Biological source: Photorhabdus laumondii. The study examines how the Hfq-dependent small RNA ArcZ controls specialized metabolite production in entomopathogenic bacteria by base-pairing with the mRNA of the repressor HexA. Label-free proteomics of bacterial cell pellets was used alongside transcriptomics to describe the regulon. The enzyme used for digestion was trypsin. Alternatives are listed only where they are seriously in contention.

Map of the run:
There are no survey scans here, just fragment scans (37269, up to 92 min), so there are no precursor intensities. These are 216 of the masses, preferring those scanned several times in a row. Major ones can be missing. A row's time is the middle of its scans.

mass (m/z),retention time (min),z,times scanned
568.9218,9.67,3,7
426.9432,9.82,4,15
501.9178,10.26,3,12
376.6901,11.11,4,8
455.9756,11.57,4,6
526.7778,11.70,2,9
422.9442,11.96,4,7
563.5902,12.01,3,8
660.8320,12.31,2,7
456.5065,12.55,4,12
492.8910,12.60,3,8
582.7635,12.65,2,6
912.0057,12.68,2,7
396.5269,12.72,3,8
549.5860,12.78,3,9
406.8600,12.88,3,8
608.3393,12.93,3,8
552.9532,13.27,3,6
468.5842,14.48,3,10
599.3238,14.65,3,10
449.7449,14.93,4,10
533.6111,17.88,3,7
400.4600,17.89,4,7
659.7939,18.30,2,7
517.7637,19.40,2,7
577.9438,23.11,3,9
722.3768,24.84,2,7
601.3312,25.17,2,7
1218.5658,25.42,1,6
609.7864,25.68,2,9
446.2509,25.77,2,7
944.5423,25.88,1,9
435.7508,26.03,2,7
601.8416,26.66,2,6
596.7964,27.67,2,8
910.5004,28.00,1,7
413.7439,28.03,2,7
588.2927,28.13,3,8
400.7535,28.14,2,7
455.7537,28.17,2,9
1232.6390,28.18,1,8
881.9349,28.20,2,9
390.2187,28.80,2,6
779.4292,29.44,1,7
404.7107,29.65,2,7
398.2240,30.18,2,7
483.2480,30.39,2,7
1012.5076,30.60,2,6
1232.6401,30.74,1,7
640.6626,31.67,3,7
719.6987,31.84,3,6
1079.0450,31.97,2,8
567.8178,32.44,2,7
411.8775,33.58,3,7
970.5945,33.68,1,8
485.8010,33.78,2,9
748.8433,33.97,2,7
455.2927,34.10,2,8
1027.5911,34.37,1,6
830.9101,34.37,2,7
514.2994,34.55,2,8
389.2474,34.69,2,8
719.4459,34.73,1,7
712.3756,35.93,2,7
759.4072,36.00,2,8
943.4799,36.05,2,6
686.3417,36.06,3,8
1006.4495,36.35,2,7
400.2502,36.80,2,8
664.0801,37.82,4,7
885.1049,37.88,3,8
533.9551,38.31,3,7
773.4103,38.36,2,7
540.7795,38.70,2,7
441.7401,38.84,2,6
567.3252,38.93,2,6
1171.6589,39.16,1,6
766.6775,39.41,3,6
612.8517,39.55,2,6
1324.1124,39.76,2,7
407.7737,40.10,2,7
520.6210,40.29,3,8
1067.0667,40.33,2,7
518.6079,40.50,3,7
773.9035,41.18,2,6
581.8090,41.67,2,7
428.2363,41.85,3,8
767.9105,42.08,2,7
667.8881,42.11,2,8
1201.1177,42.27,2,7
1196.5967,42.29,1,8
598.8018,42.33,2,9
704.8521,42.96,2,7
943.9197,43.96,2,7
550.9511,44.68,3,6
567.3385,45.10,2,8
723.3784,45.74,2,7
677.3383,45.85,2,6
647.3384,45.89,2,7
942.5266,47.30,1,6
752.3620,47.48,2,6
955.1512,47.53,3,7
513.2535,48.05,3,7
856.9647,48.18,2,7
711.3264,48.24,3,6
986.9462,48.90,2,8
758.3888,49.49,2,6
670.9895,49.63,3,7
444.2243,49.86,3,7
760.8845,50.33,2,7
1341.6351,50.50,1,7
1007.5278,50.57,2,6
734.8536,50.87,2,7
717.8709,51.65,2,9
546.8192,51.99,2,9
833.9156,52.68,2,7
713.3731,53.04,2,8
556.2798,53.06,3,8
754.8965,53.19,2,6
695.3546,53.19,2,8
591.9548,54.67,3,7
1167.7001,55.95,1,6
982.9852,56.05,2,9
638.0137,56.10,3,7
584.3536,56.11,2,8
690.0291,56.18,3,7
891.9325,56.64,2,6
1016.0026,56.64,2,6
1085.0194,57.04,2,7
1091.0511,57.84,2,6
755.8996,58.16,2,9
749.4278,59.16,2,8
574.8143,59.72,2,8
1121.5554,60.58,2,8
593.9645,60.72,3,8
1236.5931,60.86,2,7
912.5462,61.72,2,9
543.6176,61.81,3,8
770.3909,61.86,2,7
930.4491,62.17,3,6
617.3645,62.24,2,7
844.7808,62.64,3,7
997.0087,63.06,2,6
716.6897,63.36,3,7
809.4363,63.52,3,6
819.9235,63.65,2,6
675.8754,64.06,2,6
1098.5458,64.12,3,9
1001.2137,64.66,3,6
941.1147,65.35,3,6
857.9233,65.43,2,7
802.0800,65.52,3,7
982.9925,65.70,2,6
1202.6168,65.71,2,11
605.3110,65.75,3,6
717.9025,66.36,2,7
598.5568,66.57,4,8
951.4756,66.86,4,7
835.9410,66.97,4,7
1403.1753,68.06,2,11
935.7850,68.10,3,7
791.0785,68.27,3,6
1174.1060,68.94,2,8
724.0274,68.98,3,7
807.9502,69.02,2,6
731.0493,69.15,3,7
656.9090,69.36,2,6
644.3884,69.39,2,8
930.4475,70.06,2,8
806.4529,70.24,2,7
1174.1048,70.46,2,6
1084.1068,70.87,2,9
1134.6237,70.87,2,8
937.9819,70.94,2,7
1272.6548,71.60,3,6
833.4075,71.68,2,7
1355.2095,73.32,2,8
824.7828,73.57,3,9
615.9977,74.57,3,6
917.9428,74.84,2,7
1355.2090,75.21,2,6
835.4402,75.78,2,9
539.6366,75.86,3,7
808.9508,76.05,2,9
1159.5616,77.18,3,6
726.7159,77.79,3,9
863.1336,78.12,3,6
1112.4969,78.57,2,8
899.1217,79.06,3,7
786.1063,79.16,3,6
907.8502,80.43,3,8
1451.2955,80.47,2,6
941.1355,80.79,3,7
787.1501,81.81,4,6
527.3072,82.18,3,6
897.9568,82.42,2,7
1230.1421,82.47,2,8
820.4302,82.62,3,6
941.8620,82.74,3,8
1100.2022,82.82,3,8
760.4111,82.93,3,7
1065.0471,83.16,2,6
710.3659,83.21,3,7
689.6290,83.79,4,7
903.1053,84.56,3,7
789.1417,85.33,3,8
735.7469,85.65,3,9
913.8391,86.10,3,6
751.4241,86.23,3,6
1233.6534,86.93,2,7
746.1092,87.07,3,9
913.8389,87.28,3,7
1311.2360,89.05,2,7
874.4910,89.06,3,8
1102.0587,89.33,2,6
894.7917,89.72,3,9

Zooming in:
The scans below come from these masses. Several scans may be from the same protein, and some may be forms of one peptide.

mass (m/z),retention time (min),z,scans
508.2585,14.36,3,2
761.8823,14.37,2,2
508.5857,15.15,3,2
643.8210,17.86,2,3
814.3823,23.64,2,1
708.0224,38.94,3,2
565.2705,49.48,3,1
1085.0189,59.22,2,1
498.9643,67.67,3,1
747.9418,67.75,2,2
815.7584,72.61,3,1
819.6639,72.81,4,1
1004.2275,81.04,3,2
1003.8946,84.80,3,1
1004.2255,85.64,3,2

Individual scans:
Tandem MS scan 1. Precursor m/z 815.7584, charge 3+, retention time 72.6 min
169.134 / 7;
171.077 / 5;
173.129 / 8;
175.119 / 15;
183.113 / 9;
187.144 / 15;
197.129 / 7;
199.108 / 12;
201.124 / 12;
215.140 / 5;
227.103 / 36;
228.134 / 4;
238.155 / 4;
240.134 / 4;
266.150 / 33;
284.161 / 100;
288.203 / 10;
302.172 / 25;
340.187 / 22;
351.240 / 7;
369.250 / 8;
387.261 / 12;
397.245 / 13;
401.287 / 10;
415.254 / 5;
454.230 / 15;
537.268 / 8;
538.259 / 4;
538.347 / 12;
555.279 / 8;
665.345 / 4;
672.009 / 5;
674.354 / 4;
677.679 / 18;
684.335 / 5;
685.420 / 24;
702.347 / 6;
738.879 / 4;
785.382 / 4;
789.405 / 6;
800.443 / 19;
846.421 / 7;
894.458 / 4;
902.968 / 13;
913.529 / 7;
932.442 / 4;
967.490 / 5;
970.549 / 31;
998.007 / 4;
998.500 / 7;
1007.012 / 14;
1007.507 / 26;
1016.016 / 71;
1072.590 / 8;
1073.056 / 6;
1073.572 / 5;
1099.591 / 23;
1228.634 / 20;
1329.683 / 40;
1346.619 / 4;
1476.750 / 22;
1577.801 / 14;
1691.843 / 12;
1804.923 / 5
ID: LSTLPELNTFTEEGLDFHLLR
Probability: 0.99
Other contenders: -
Matched peaks:
175.12: y1
288.20: y2
401.29: y3
538.35: y4
685.42: y5
800.44: y6
913.53: y7
970.55: y8
1099.59: y9
1228.63: y10
1329.68: y11
665.35: y11(2+)
1476.75: y12
738.88: y12(2+)
1577.80: y13
789.41: y13(2+)
1691.84: y14
846.42: y14(2+)
1804.92: y15
902.97: y15(2+)
967.49: y16(2+)
1016.02: y17(2+)
201.12: b2
302.17: b3
415.25: b4
894.46: y15-NH3(2+)
1007.01: y17-H2O(2+)
1007.51: y17-NH3(2+)
183.11: b2-H2O
284.16: b3-H2O
397.25: b4-H2O
173.13: a2
387.26: a4
187.14: internal TL-CO
197.13: internal TL-H2O
199.11: internal PE-CO
215.14: internal TL
227.10: internal PE
228.13: internal LN
340.19: internal LPE
454.23: internal PELN
555.28: internal PELNT
702.35: internal PELNTF

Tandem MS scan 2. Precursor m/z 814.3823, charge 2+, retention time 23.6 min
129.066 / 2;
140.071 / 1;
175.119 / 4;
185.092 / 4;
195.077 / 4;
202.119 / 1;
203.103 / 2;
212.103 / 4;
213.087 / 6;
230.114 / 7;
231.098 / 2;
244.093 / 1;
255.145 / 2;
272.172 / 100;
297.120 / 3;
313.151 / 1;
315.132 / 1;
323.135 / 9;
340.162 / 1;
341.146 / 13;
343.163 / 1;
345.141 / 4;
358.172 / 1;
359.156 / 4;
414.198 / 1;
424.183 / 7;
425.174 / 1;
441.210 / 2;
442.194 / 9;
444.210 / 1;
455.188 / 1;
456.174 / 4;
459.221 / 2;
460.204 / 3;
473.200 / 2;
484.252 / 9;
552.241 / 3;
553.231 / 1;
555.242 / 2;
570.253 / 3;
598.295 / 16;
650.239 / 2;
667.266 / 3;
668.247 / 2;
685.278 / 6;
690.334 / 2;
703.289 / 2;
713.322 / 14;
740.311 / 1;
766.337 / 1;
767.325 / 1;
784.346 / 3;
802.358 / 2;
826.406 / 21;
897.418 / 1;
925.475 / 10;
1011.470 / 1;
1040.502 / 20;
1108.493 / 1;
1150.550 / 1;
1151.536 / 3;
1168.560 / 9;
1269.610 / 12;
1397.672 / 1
ID: ETQTQDVLDNPDPR
Probability: 0.99
Other contenders: -
Matched peaks:
175.12: y1
272.17: y2
484.25: y4
598.30: y5
713.32: y6
826.41: y7
925.48: y8
1040.50: y9
1168.56: y10
1269.61: y11
1397.67: y12
231.10: b2
359.16: b3
460.20: b4
703.29: b6
802.36: b7
255.15: y2-NH3
1150.55: y10-H2O
1151.54: y10-NH3
690.33: y12-H2O(2+)
213.09: b2-H2O
341.15: b3-H2O
442.19: b4-H2O
570.25: b5-H2O
685.28: b6-H2O
784.35: b7-H2O
203.10: a2
202.12: internal TQ-CO
212.10: internal NP
230.11: internal TQ
244.09: internal QD
340.16: internal QTQ-H2O
343.16: internal QDV
345.14: internal TQD
358.17: internal QTQ
424.18: internal NPDP
444.21: internal TQDV
459.22: internal TQTQ
473.20: internal QTQD

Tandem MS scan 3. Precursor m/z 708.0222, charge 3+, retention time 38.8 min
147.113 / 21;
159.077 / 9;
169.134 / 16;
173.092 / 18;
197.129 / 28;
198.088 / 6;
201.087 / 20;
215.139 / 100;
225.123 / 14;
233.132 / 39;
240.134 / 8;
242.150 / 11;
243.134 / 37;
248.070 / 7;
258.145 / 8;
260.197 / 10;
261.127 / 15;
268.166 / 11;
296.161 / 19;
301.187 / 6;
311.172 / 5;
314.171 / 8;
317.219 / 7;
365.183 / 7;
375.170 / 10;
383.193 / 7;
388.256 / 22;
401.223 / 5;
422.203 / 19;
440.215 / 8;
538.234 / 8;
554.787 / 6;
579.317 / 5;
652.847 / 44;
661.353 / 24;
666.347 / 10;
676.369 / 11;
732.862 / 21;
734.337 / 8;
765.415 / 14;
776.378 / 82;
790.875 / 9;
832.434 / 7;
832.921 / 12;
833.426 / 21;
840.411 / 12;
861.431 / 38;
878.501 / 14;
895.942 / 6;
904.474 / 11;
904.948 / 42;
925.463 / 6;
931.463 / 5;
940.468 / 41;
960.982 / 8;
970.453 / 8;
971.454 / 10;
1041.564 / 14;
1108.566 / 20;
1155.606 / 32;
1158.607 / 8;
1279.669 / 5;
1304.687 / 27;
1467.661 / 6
ID: none found
Some peaks fit a peptide that may have been co-isolated: M[Oxidation]INYLVDEFKK, charge 2, m/z 708.37; its peaks: y1 147.11, b2 261.13, b3 375.17, b4 538.23, y5 666.35, y6 765.42, y7 878.50, y8 1041.56, y9 1155.61

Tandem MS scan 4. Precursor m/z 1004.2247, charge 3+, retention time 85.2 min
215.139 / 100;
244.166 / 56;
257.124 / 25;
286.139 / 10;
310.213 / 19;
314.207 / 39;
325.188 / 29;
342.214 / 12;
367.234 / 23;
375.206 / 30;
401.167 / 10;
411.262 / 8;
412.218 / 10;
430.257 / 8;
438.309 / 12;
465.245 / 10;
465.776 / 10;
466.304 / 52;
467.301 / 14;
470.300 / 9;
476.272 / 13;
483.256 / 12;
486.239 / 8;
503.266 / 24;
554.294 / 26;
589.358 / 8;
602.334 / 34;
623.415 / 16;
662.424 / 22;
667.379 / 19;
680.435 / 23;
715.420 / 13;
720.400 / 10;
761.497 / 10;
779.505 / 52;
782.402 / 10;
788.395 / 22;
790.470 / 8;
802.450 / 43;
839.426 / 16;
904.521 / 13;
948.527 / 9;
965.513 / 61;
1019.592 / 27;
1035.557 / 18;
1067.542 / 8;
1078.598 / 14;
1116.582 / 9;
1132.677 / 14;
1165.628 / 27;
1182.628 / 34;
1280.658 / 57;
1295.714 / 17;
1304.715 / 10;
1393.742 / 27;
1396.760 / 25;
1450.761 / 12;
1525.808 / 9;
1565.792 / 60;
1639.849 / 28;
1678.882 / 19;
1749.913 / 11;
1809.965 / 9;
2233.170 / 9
ID: TLVPVLGVPVQSAALN[Deamidated]GIDSLYSIVQMPK
Probability: 0.98
Other contenders: -
Matched peaks:
244.17: y2
375.21: y3
503.27: y4
602.33: y5
715.42: y6
802.45: y7
965.51: y8
483.26: y8(2+)
1078.60: y9
1165.63: y10
1280.66: y11
1393.74: y12
1450.76: y13
1565.79: y14
1678.88: y15
1749.91: y16
1116.58: y21(2+)
215.14: b2
314.21: b3
411.26: b4
623.42: b6
680.44: b7
779.51: b8
486.24: y4-NH3
662.42: b7-H2O
761.50: b8-H2O
286.14: internal LN[Deamidated]G
310.21: internal LVP
325.19: internal PVQ
367.23: internal PVLG
401.17: internal N[Deamidated]GID
412.22: internal PVQS
466.30: internal PVLGV
554.29: internal PVQSAA
467.30: internal PVLGV M+1

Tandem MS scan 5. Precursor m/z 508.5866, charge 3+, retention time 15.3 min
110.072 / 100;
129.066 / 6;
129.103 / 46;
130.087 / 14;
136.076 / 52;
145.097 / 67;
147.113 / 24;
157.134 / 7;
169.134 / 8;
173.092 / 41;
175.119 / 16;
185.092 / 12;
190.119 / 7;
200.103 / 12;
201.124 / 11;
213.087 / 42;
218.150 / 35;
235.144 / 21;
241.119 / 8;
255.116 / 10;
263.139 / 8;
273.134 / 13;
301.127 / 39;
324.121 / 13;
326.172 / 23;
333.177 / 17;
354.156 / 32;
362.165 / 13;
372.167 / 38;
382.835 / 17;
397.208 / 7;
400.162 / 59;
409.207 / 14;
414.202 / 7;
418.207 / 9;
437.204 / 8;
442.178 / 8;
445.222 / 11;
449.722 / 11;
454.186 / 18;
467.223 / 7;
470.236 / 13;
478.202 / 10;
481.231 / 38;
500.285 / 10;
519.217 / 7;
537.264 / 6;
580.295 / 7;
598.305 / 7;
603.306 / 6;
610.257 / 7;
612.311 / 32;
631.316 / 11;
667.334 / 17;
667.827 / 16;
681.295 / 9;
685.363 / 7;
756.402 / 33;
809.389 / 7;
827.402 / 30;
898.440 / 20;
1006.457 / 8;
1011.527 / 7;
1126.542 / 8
ID: TAQPDLAGTAQHN[Deamidated]AK
Probability: 0.99
Other contenders: -
Matched peaks:
147.11: y1
218.15: y2
333.18: y3
470.24: y4
827.40: y8
414.20: y8(2+)
898.44: y9
449.72: y9(2+)
1011.53: y10
1126.54: y11
612.31: y12(2+)
173.09: b2
129.10: y1-H2O
130.09: y1-NH3
201.12: y2-NH3
809.39: y8-H2O
603.31: y12-H2O(2+)
667.33: y13-H2O(2+)
667.83: y13-NH3(2+)
145.10: a2
326.17: internal PDL
397.21: internal PDLA
110.07: Imm-H

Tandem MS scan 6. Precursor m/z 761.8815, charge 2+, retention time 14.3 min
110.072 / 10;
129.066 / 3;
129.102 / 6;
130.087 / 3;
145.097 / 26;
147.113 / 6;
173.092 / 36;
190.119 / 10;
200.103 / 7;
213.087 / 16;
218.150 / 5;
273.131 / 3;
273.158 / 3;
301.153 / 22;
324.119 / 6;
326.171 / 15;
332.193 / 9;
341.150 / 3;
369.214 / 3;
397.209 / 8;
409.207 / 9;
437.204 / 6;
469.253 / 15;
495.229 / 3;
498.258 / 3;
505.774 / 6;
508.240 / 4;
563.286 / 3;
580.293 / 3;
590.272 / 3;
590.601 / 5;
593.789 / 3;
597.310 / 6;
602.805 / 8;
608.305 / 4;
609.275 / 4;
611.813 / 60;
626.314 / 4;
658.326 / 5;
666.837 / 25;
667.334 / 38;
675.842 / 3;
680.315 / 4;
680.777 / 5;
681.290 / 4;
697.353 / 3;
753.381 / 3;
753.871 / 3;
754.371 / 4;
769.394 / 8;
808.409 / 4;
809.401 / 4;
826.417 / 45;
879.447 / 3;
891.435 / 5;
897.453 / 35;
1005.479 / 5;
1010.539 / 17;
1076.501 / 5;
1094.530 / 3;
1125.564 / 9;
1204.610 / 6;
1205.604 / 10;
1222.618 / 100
Relative to scan 5, the neutral mass is about 0.99 Da lighter. Shared peaks include scan 5's b2, y1 and y2. Moved by the same mass: that scan's y3 to 332.19, y4 to 469.25, y8 to 826.42, y9 to 897.45, y10 to 1010.54.
ID: TAQPDLAGTAQHNAK
Probability: 0.99
Other contenders: -
Matched peaks:
147.11: y1
218.15: y2
332.19: y3
469.25: y4
597.31: y5
769.39: y7
826.42: y8
897.45: y9
1010.54: y10
505.77: y10(2+)
1125.56: y11
563.29: y11(2+)
1222.62: y12
611.81: y12(2+)
675.84: y13(2+)
173.09: b2
301.15: b3
626.31: b6
697.35: b7
754.37: b8
129.10: y1-H2O
130.09: y1-NH3
808.41: y8-H2O
879.45: y9-H2O
1204.61: y12-H2O
602.81: y12-H2O(2+)
666.84: y13-H2O(2+)
667.33: y13-NH3(2+)
608.31: b6-H2O
145.10: a2
273.16: a3
129.07: internal AG
200.10: internal AQ
213.09: internal PD
326.17: internal PDL
341.15: internal QPD
397.21: internal PDLA
110.07: Imm-H
809.40: y8-H2O M+1

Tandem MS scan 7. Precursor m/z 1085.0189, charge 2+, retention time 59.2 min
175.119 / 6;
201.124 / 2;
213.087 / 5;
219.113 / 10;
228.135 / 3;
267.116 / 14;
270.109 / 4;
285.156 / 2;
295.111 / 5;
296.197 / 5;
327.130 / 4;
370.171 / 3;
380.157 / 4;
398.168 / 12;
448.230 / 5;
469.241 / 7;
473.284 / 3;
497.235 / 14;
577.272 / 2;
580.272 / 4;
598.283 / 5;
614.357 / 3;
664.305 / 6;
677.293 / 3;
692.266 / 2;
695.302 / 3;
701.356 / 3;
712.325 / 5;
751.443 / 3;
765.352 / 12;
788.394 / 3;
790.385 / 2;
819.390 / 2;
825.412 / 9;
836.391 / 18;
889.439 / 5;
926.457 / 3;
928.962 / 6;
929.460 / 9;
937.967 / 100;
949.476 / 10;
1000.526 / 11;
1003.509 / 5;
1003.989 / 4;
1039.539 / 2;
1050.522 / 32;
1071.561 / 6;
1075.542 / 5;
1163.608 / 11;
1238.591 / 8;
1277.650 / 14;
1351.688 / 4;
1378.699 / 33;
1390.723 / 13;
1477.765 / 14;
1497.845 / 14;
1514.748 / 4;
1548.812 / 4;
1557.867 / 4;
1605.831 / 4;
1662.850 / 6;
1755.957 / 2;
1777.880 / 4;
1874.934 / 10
ID: unassigned

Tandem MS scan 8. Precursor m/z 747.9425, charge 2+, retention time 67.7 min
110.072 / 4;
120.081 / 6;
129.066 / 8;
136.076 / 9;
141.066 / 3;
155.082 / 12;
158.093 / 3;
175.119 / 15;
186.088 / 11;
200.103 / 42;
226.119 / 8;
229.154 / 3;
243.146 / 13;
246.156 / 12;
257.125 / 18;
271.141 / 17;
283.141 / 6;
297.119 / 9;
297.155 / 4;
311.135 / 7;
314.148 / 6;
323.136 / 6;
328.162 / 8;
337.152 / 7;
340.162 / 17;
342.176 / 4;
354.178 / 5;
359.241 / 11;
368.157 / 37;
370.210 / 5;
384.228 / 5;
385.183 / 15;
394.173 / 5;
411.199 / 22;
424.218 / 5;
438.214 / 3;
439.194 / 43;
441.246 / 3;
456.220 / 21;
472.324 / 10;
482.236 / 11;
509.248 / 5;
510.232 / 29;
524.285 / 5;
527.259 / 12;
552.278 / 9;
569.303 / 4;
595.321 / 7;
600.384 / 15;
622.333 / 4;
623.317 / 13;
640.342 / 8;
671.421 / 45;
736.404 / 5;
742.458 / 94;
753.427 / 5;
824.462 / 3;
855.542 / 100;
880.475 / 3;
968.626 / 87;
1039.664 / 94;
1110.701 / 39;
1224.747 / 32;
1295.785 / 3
ID: AGAANAALLAAQILAR
Probability: 0.99
Other contenders: -
Matched peaks:
175.12: y1
246.16: y2
359.24: y3
472.32: y4
600.38: y5
671.42: y6
742.46: y7
855.54: y8
968.63: y9
1039.66: y10
1110.70: y11
1224.75: y12
1295.79: y13
129.07: b2
200.10: b3
271.14: b4
385.18: b5
456.22: b6
527.26: b7
640.34: b8
753.43: b9
824.46: b10
158.09: y1-NH3
368.16: b5-NH3
438.21: b6-H2O
439.19: b6-NH3
509.25: b7-H2O
510.23: b7-NH3
622.33: b8-H2O
623.32: b8-NH3
736.40: b9-NH3
243.15: a4
186.09: internal AN
257.13: internal AAN
314.15: internal GAAN
328.16: internal AANA
370.21: internal NAAL
384.23: internal LAAQ

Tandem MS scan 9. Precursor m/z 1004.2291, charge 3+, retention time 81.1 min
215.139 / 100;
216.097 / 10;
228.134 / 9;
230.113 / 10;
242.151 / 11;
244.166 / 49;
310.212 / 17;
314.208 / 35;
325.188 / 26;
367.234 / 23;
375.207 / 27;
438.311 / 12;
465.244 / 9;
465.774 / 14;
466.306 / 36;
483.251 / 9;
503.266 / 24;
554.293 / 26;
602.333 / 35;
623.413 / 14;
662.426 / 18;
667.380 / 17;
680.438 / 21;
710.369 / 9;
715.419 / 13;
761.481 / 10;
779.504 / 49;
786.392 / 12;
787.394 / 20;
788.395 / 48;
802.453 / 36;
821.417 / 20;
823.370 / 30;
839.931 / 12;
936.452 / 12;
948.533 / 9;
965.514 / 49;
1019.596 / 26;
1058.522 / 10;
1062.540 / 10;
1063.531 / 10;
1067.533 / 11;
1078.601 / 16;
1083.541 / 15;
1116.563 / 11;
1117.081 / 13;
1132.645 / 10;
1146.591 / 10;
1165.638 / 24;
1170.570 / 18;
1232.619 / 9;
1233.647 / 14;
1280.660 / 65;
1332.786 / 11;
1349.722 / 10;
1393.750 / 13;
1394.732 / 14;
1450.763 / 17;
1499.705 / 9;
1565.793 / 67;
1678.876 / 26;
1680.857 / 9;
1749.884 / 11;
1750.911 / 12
The same precursor as scan 4, but 4 min earlier. Recurring here: scan 4's y8, y9, y10, y11, y12, y13, y14 and y15.
ID: TLVPVLGVPVQSAALN[Deamidated]GIDSLYSIVQMPK
Probability: 0.85
Other contenders: TLVPVLGVPVQSAALNGIDSLYSIVQMPK selected as M+1 - 0.05
Matched peaks (top candidate):
244.17: y2
375.21: y3
503.27: y4
602.33: y5
715.42: y6
802.45: y7
965.51: y8
1078.60: y9
1165.64: y10
1280.66: y11
1393.75: y12
1450.76: y13
1565.79: y14
1678.88: y15
839.93: y15(2+)
215.14: b2
314.21: b3
623.41: b6
680.44: b7
779.50: b8
1332.79: b14
662.43: b7-H2O
216.10: internal QS
228.13: internal VQ
230.11: internal SAA
310.21: internal LVP
325.19: internal PVQ
367.23: internal PVLG
466.31: internal PVLGV
483.25: internal PVQSA
554.29: internal PVQSAA
1394.73: y12 M+1

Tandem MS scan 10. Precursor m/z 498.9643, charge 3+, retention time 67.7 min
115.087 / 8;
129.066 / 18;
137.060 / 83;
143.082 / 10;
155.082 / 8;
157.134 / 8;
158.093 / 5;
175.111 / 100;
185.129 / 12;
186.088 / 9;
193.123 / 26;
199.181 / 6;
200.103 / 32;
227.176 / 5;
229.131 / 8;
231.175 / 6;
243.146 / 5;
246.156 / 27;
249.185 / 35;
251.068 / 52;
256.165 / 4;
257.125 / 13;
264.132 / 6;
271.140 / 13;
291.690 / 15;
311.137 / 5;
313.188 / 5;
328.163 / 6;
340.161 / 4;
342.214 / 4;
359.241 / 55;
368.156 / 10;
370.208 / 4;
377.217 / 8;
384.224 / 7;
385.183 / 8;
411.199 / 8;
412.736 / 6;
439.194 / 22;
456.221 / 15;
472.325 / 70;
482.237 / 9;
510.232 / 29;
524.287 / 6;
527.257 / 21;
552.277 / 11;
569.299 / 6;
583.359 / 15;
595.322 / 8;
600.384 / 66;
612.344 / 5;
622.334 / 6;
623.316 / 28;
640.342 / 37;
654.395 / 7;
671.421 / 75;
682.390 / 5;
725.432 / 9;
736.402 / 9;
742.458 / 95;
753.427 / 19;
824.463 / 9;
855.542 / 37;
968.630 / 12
The same neutral mass as scan 8, in a different charge state and at about the same time. The peaks in common include that scan's y2, y3, y4, y5, y6, y7, y8 and y9.
ID: AGAANAALLAAQILAR
Probability: 0.99
Other contenders: -
Matched peaks:
246.16: y2
359.24: y3
472.33: y4
600.38: y5
671.42: y6
742.46: y7
855.54: y8
968.63: y9
129.07: b2
200.10: b3
271.14: b4
385.18: b5
456.22: b6
527.26: b7
640.34: b8
753.43: b9
824.46: b10
158.09: y1-NH3
229.13: y2-NH3
342.21: y3-NH3
583.36: y5-NH3
654.40: y6-NH3
725.43: y7-NH3
368.16: b5-NH3
439.19: b6-NH3
510.23: b7-NH3
622.33: b8-H2O
623.32: b8-NH3
736.40: b9-NH3
243.15: a4
612.34: a8
115.09: internal AA-CO
143.08: internal AA
157.13: internal AL-CO
185.13: internal AL
186.09: internal AN
199.18: internal LL-CO
227.18: internal LL
256.17: internal AAL
257.13: internal AAN
313.19: internal AQI
328.16: internal AANA
370.21: internal NAAL
384.22: internal LAAQ

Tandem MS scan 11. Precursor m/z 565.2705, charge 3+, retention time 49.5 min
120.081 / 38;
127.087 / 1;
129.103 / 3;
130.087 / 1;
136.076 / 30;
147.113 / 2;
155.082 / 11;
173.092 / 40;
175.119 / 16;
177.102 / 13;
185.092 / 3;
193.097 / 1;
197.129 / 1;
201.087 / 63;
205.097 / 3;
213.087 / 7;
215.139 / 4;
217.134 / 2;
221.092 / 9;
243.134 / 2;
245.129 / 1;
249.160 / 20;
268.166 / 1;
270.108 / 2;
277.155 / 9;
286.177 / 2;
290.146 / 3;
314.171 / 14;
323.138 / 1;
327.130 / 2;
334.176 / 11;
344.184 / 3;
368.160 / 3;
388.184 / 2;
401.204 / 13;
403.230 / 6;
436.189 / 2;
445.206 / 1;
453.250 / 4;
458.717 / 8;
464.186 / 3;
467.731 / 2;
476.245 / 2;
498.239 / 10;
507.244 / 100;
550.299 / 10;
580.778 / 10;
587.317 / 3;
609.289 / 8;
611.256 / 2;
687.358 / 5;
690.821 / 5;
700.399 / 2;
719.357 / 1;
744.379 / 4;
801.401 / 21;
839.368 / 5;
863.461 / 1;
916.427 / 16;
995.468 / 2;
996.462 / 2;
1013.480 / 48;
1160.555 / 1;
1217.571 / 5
ID: AELYGFPDGGHFLDR
Probability: 0.99
Other contenders: -
Matched peaks:
175.12: y1
290.15: y2
403.23: y3
550.30: y4
687.36: y5
344.18: y5(2+)
744.38: y6
801.40: y7
401.20: y7(2+)
916.43: y8
458.72: y8(2+)
1013.48: y9
507.24: y9(2+)
1160.56: y10
580.78: y10(2+)
1217.57: y11
609.29: y11(2+)
690.82: y12(2+)
201.09: b2
314.17: b3
995.47: y9-H2O
996.46: y9-NH3
498.24: y9-H2O(2+)
173.09: a2
286.18: a3
177.10: internal GF-CO
185.09: internal PD-CO
193.10: internal YG-CO
205.10: internal GF
213.09: internal PD
215.14: internal EL-CO
217.13: internal FP-CO
221.09: internal YG
243.13: internal EL
245.13: internal FP
249.16: internal LY-CO
270.11: internal PDG
277.16: internal LY
327.13: internal PDGG
334.18: internal LYG
368.16: internal YGF
464.19: internal PDGGH
611.26: internal PDGGHF
120.08: Imm-F
136.08: Imm-Y

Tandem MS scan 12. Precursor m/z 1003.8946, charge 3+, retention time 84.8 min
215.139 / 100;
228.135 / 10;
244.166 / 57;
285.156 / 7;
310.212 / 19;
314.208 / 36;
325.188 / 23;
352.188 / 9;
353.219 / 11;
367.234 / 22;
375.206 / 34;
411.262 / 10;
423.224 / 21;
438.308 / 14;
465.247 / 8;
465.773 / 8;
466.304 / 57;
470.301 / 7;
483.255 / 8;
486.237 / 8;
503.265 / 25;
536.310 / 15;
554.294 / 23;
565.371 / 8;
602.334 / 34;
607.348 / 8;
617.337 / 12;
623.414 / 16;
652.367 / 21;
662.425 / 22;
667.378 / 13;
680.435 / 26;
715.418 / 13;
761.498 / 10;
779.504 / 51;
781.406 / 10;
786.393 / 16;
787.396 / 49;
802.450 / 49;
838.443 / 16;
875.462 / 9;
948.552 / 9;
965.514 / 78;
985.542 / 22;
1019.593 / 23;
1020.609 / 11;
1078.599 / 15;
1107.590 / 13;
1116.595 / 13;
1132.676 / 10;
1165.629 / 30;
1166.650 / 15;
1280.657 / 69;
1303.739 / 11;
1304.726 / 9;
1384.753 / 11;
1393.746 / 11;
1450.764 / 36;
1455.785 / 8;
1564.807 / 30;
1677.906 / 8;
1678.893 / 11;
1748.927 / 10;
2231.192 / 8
Relative to scan 4, this peptide measures about 0.99 Da lighter. Recurring here: scan 4's y7, y8, y8(2+), y9, y10, y11, y12 and y13. Moved by the same mass: that scan's y14 to 1564.81, y16 to 1748.93.
ID: TLVPVLGVPVQSAALNGIDSLYSIVQMPK
Probability: 0.99
Other contenders: -
Matched peaks:
244.17: y2
375.21: y3
503.27: y4
602.33: y5
715.42: y6
802.45: y7
965.51: y8
483.26: y8(2+)
1078.60: y9
1165.63: y10
1280.66: y11
1393.75: y12
1450.76: y13
1564.81: y14
1748.93: y16
2231.19: y21
215.14: b2
314.21: b3
411.26: b4
623.41: b6
680.44: b7
779.50: b8
486.24: y4-NH3
662.43: b7-H2O
761.50: b8-H2O
228.14: internal VQ
285.16: internal LNG
310.21: internal LVP
325.19: internal PVQ
353.22: internal GVPV
367.23: internal PVLG
466.30: internal PVLGV
554.29: internal PVQSAA
1166.65: y10 M+1

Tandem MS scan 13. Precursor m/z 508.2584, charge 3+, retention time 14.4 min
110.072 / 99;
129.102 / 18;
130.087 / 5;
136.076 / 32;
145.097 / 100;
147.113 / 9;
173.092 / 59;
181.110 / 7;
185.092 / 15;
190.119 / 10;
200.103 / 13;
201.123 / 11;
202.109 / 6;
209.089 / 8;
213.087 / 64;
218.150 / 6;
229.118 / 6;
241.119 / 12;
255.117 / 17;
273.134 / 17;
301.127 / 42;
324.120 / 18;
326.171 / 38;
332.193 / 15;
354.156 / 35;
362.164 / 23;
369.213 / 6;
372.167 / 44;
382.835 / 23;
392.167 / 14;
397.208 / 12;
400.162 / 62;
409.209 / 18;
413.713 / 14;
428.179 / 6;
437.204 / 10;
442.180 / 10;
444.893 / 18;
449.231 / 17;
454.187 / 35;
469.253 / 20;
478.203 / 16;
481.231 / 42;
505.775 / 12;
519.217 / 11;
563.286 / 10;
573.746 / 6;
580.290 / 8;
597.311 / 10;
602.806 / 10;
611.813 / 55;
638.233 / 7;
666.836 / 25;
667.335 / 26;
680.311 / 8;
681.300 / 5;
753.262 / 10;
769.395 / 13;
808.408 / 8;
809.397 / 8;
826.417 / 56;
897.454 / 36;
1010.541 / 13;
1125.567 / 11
Same neutral mass as scan 6, in a different charge state and at about the same time. The peaks in common include scan 6's y7, y8, y9, y10, y10(2+), y11, y11(2+) and y12(2+).
ID: TAQPDLAGTAQHNAK
Probability: 0.99
Other contenders: -
Matched peaks:
147.11: y1
218.15: y2
332.19: y3
469.25: y4
597.31: y5
769.40: y7
826.42: y8
413.71: y8(2+)
897.45: y9
449.23: y9(2+)
1010.54: y10
505.78: y10(2+)
1125.57: y11
563.29: y11(2+)
611.81: y12(2+)
173.09: b2
129.10: y1-H2O
130.09: y1-NH3
201.12: y2-NH3
580.29: y5-NH3
808.41: y8-H2O
809.40: y8-NH3
602.81: y12-H2O(2+)
666.84: y13-H2O(2+)
667.34: y13-NH3(2+)
145.10: a2
185.09: internal PD-CO
200.10: internal AQ
213.09: internal PD
229.12: internal DL
326.17: internal PDL
397.21: internal PDLA
110.07: Imm-H

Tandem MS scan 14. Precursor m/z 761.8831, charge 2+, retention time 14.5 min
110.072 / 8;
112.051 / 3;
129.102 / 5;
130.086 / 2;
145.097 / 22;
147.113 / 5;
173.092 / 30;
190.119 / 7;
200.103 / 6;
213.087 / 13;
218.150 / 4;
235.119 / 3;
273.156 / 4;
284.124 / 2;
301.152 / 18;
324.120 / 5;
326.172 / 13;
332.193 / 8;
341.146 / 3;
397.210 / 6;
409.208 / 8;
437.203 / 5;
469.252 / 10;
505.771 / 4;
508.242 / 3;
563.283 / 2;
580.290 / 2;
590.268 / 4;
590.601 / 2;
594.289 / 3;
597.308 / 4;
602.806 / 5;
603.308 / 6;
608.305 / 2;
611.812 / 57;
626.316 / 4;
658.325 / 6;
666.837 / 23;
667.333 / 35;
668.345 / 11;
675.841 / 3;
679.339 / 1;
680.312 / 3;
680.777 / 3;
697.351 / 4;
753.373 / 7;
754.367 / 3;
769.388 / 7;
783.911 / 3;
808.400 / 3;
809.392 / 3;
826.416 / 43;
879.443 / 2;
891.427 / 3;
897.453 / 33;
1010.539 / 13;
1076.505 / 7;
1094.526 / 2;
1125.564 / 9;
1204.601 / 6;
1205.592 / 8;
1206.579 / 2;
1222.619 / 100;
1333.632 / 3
The same neutral mass as scan 13, at another charge and at about the same time. Shared peaks include that scan's y7, y8, y9, y10, y10(2+), y11, y11(2+) and y12(2+).
ID: TAQPDLAGTAQHNAK
Probability: 0.99
Other contenders: -
Matched peaks:
147.11: y1
218.15: y2
332.19: y3
469.25: y4
597.31: y5
668.35: y6
769.39: y7
826.42: y8
897.45: y9
1010.54: y10
505.77: y10(2+)
1125.56: y11
563.28: y11(2+)
1222.62: y12
611.81: y12(2+)
675.84: y13(2+)
173.09: b2
301.15: b3
626.32: b6
697.35: b7
754.37: b8
129.10: y1-H2O
130.09: y1-NH3
580.29: y5-NH3
808.40: y8-H2O
809.39: y8-NH3
879.44: y9-H2O
1204.60: y12-H2O
1205.59: y12-NH3
602.81: y12-H2O(2+)
666.84: y13-H2O(2+)
667.33: y13-NH3(2+)
284.12: b3-NH3
608.31: b6-H2O
679.34: b7-H2O
145.10: a2
273.16: a3
753.37: parent-NH3(2+)
200.10: internal AQ
213.09: internal PD
326.17: internal PDL
341.15: internal QPD
397.21: internal PDLA
110.07: Imm-H
603.31: y12-H2O(2+) M+1
1206.58: y12-NH3 M+1

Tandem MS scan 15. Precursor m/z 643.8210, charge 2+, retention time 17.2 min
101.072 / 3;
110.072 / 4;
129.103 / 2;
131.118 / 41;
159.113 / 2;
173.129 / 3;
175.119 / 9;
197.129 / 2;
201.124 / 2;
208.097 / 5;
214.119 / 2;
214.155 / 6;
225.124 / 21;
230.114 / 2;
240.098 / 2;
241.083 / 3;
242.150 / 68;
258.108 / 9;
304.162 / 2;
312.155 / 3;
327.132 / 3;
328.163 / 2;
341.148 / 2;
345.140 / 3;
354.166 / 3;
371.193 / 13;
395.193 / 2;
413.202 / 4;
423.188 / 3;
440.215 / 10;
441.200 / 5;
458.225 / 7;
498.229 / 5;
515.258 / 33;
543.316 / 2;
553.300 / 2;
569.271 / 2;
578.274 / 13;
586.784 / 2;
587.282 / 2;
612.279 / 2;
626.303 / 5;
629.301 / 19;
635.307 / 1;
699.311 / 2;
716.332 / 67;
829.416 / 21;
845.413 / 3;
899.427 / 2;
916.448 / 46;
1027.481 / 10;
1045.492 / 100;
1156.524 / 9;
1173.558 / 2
ID: LQESISNPNER
Probability: 0.99
Other contenders: -
Matched peaks:
175.12: y1
304.16: y2
515.26: y4
629.30: y5
716.33: y6
829.42: y7
916.45: y8
1045.49: y9
1173.56: y10
587.28: y10(2+)
242.15: b2
371.19: b3
458.23: b4
498.23: y4-NH3
612.28: y5-NH3
699.31: y6-NH3
899.43: y8-NH3
1027.48: y9-H2O
1156.52: y10-NH3
578.27: y10-H2O(2+)
225.12: b2-NH3
354.17: b3-NH3
440.22: b4-H2O
441.20: b4-NH3
553.30: b5-H2O
214.16: a2
635.31: parent-NH3(2+)
173.13: internal SI-CO
201.12: internal SI
230.11: internal QE-CO
240.10: internal QE-H2O
258.11: internal QE
327.13: internal QES-H2O
341.15: internal PNE
345.14: internal QES
101.07: Imm-Q

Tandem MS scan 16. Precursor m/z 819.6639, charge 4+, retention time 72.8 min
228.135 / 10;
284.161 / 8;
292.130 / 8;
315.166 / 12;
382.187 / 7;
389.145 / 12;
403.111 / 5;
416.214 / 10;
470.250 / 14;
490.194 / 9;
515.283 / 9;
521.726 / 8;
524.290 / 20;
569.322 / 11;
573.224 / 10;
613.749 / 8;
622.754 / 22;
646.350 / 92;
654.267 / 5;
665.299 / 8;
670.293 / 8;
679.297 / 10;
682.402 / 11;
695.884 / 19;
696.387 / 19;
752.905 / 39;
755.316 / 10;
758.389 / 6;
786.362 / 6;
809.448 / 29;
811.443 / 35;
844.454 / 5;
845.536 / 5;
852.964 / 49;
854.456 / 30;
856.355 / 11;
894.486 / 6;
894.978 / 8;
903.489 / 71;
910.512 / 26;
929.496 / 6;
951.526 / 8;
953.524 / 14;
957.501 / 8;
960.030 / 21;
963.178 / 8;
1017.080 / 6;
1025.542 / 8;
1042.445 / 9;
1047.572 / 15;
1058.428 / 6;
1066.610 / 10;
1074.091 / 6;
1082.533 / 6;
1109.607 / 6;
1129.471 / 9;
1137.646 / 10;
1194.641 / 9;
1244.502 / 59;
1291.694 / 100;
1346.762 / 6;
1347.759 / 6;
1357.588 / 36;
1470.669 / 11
ID: SDWTTMQHAADILTSLNVPFHVEIVSAHR
Probability: 0.99
Other contenders: -
Matched peaks:
470.25: y4
569.32: y5
682.40: y6
811.44: y7
910.51: y8
1047.57: y9
524.29: y9(2+)
1194.64: y10
1291.69: y11
646.35: y11(2+)
695.88: y12(2+)
752.91: y13(2+)
809.45: y14(2+)
852.96: y15(2+)
903.49: y16(2+)
960.03: y17(2+)
1074.09: y19(2+)
1109.61: y20(2+)
963.18: y26(3+)
389.15: b3
490.19: b4
1129.47: b10
1244.50: b11
622.75: b11(2+)
1357.59: b12
679.30: b12(2+)
1470.67: b13
786.36: b14(2+)
515.28: y9-H2O(2+)
844.45: y15-NH3(2+)
894.49: y16-H2O(2+)
894.98: y16-NH3(2+)
951.53: y17-NH3(2+)
613.75: b11-H2O(2+)
670.29: b12-H2O(2+)
228.14: internal LN
315.17: internal SLN
382.19: internal PFH
416.21: internal TSLN
696.39: y12(2+) M+1

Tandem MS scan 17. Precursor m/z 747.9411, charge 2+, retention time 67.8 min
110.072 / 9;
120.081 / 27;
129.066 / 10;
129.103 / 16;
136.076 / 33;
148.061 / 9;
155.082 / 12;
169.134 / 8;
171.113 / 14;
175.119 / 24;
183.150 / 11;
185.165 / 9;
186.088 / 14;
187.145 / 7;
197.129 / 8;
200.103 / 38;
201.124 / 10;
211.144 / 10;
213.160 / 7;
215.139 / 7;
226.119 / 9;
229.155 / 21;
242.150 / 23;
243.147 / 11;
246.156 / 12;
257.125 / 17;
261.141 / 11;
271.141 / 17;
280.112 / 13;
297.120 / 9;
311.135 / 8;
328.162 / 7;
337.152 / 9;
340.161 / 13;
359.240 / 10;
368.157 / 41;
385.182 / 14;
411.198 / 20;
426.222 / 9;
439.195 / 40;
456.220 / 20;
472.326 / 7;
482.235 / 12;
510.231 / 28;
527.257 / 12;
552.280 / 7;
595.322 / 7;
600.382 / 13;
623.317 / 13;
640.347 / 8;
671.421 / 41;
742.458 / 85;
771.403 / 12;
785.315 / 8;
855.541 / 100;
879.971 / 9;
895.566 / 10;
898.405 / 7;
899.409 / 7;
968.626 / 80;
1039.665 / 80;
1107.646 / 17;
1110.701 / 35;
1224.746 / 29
The same precursor as scan 8 and at about the same time. Shared peaks include scan 8's y5, y6, y7, y8, y9, y10, y11 and y12.
ID: AGAANAALLAAQILAR
Probability: 0.99
Other contenders: -
Matched peaks:
175.12: y1
246.16: y2
359.24: y3
472.33: y4
600.38: y5
671.42: y6
742.46: y7
855.54: y8
968.63: y9
1039.67: y10
1110.70: y11
1224.75: y12
129.07: b2
200.10: b3
271.14: b4
385.18: b5
456.22: b6
527.26: b7
640.35: b8
368.16: b5-NH3
439.20: b6-NH3
510.23: b7-NH3
623.32: b8-NH3
243.15: a4
186.09: internal AN
242.15: internal QI
257.13: internal AAN
328.16: internal AANA

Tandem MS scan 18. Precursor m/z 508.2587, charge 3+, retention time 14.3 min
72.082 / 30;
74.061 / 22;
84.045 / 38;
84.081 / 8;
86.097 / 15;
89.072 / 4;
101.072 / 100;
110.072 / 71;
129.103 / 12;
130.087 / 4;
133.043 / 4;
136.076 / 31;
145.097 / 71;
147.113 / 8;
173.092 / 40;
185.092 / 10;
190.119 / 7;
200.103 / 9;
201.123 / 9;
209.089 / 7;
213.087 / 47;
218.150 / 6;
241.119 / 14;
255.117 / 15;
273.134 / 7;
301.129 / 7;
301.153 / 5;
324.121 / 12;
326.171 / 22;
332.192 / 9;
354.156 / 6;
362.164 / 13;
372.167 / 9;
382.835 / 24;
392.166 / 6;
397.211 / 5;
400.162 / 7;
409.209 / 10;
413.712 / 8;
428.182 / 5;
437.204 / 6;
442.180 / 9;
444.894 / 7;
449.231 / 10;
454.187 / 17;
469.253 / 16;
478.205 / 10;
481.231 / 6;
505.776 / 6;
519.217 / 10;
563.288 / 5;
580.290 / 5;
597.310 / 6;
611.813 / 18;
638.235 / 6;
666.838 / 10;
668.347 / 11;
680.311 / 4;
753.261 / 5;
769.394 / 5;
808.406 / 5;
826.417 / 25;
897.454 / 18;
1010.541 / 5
Same precursor as scan 13 and at about the same time. Shared peaks include that scan's y8, y8(2+), y9, y9(2+), y10, y10(2+), y11(2+) and y12(2+).
ID: TAQPDLAGTAQHNAK
Probability: 0.99
Other contenders: -
Matched peaks:
147.11: y1
74.06: y1(2+)
218.15: y2
332.19: y3
469.25: y4
597.31: y5
668.35: y6
769.39: y7
826.42: y8
413.71: y8(2+)
897.45: y9
449.23: y9(2+)
1010.54: y10
505.78: y10(2+)
563.29: y11(2+)
611.81: y12(2+)
173.09: b2
301.15: b3
129.10: y1-H2O
130.09: y1-NH3
201.12: y2-NH3
580.29: y5-NH3
808.41: y8-H2O
666.84: y13-H2O(2+)
145.10: a2
185.09: internal PD-CO
200.10: internal AQ
213.09: internal PD
326.17: internal PDL
397.21: internal PDLA
84.05: Imm-Q-NH3
84.08: Imm-K-NH3
86.10: Imm-L/I
101.07: Imm-Q
110.07: Imm-H

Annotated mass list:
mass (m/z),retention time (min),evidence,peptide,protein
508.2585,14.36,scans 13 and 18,TAQPDLAGTAQHNAK,purE
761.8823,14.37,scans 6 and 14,TAQPDLAGTAQHNAK,purE
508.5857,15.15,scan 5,TAQPDLAGTAQHN[Deamidated]AK,purE
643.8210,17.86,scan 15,LQESISNPNER,Serine hydrolase family protein (A0A6L9JQE5)
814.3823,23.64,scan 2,ETQTQDVLDNPDPR,purE
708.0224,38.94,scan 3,unlabelled,-
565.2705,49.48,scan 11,AELYGFPDGGHFLDR,Serine hydrolase family protein (A0A6L9JQE5)
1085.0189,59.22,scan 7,unlabelled,-
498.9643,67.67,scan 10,AGAANAALLAAQILAR,purE
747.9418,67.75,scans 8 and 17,AGAANAALLAAQILAR,purE
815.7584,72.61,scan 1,LSTLPELNTFTEEGLDFHLLR,Serine hydrolase family protein (A0A6L9JQE5)
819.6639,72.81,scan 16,SDWTTMQHAADILTSLNVPFHVEIVSAHR,purE
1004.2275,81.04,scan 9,TLVPVLGVPVQSAALN[Deamidated]GIDSLYSIVQMPK,purE
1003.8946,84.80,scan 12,TLVPVLGVPVQSAALNGIDSLYSIVQMPK,purE
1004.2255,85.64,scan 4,TLVPVLGVPVQSAALN[Deamidated]GIDSLYSIVQMPK,purE

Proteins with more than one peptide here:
- Scans 1, 11 and 15: 3 peptides of Serine hydrolase family protein (GPY51_07310, A0A6L9JQE5). These scans cover residues 55-65, 104-124 and 155-169 of its 188 residues.
- Scans 2, 4, 5, 6, 8, 9, 10, 12, 13, 14, 16, 17 and 18: 5 peptides of N5-carboxyaminoimidazole ribonucleotide mutase (purE, A0A6L9JJZ8). These scans cover residues 2-16, 25-53, 91-119, 131-146 and 160-173 of its 176 residues.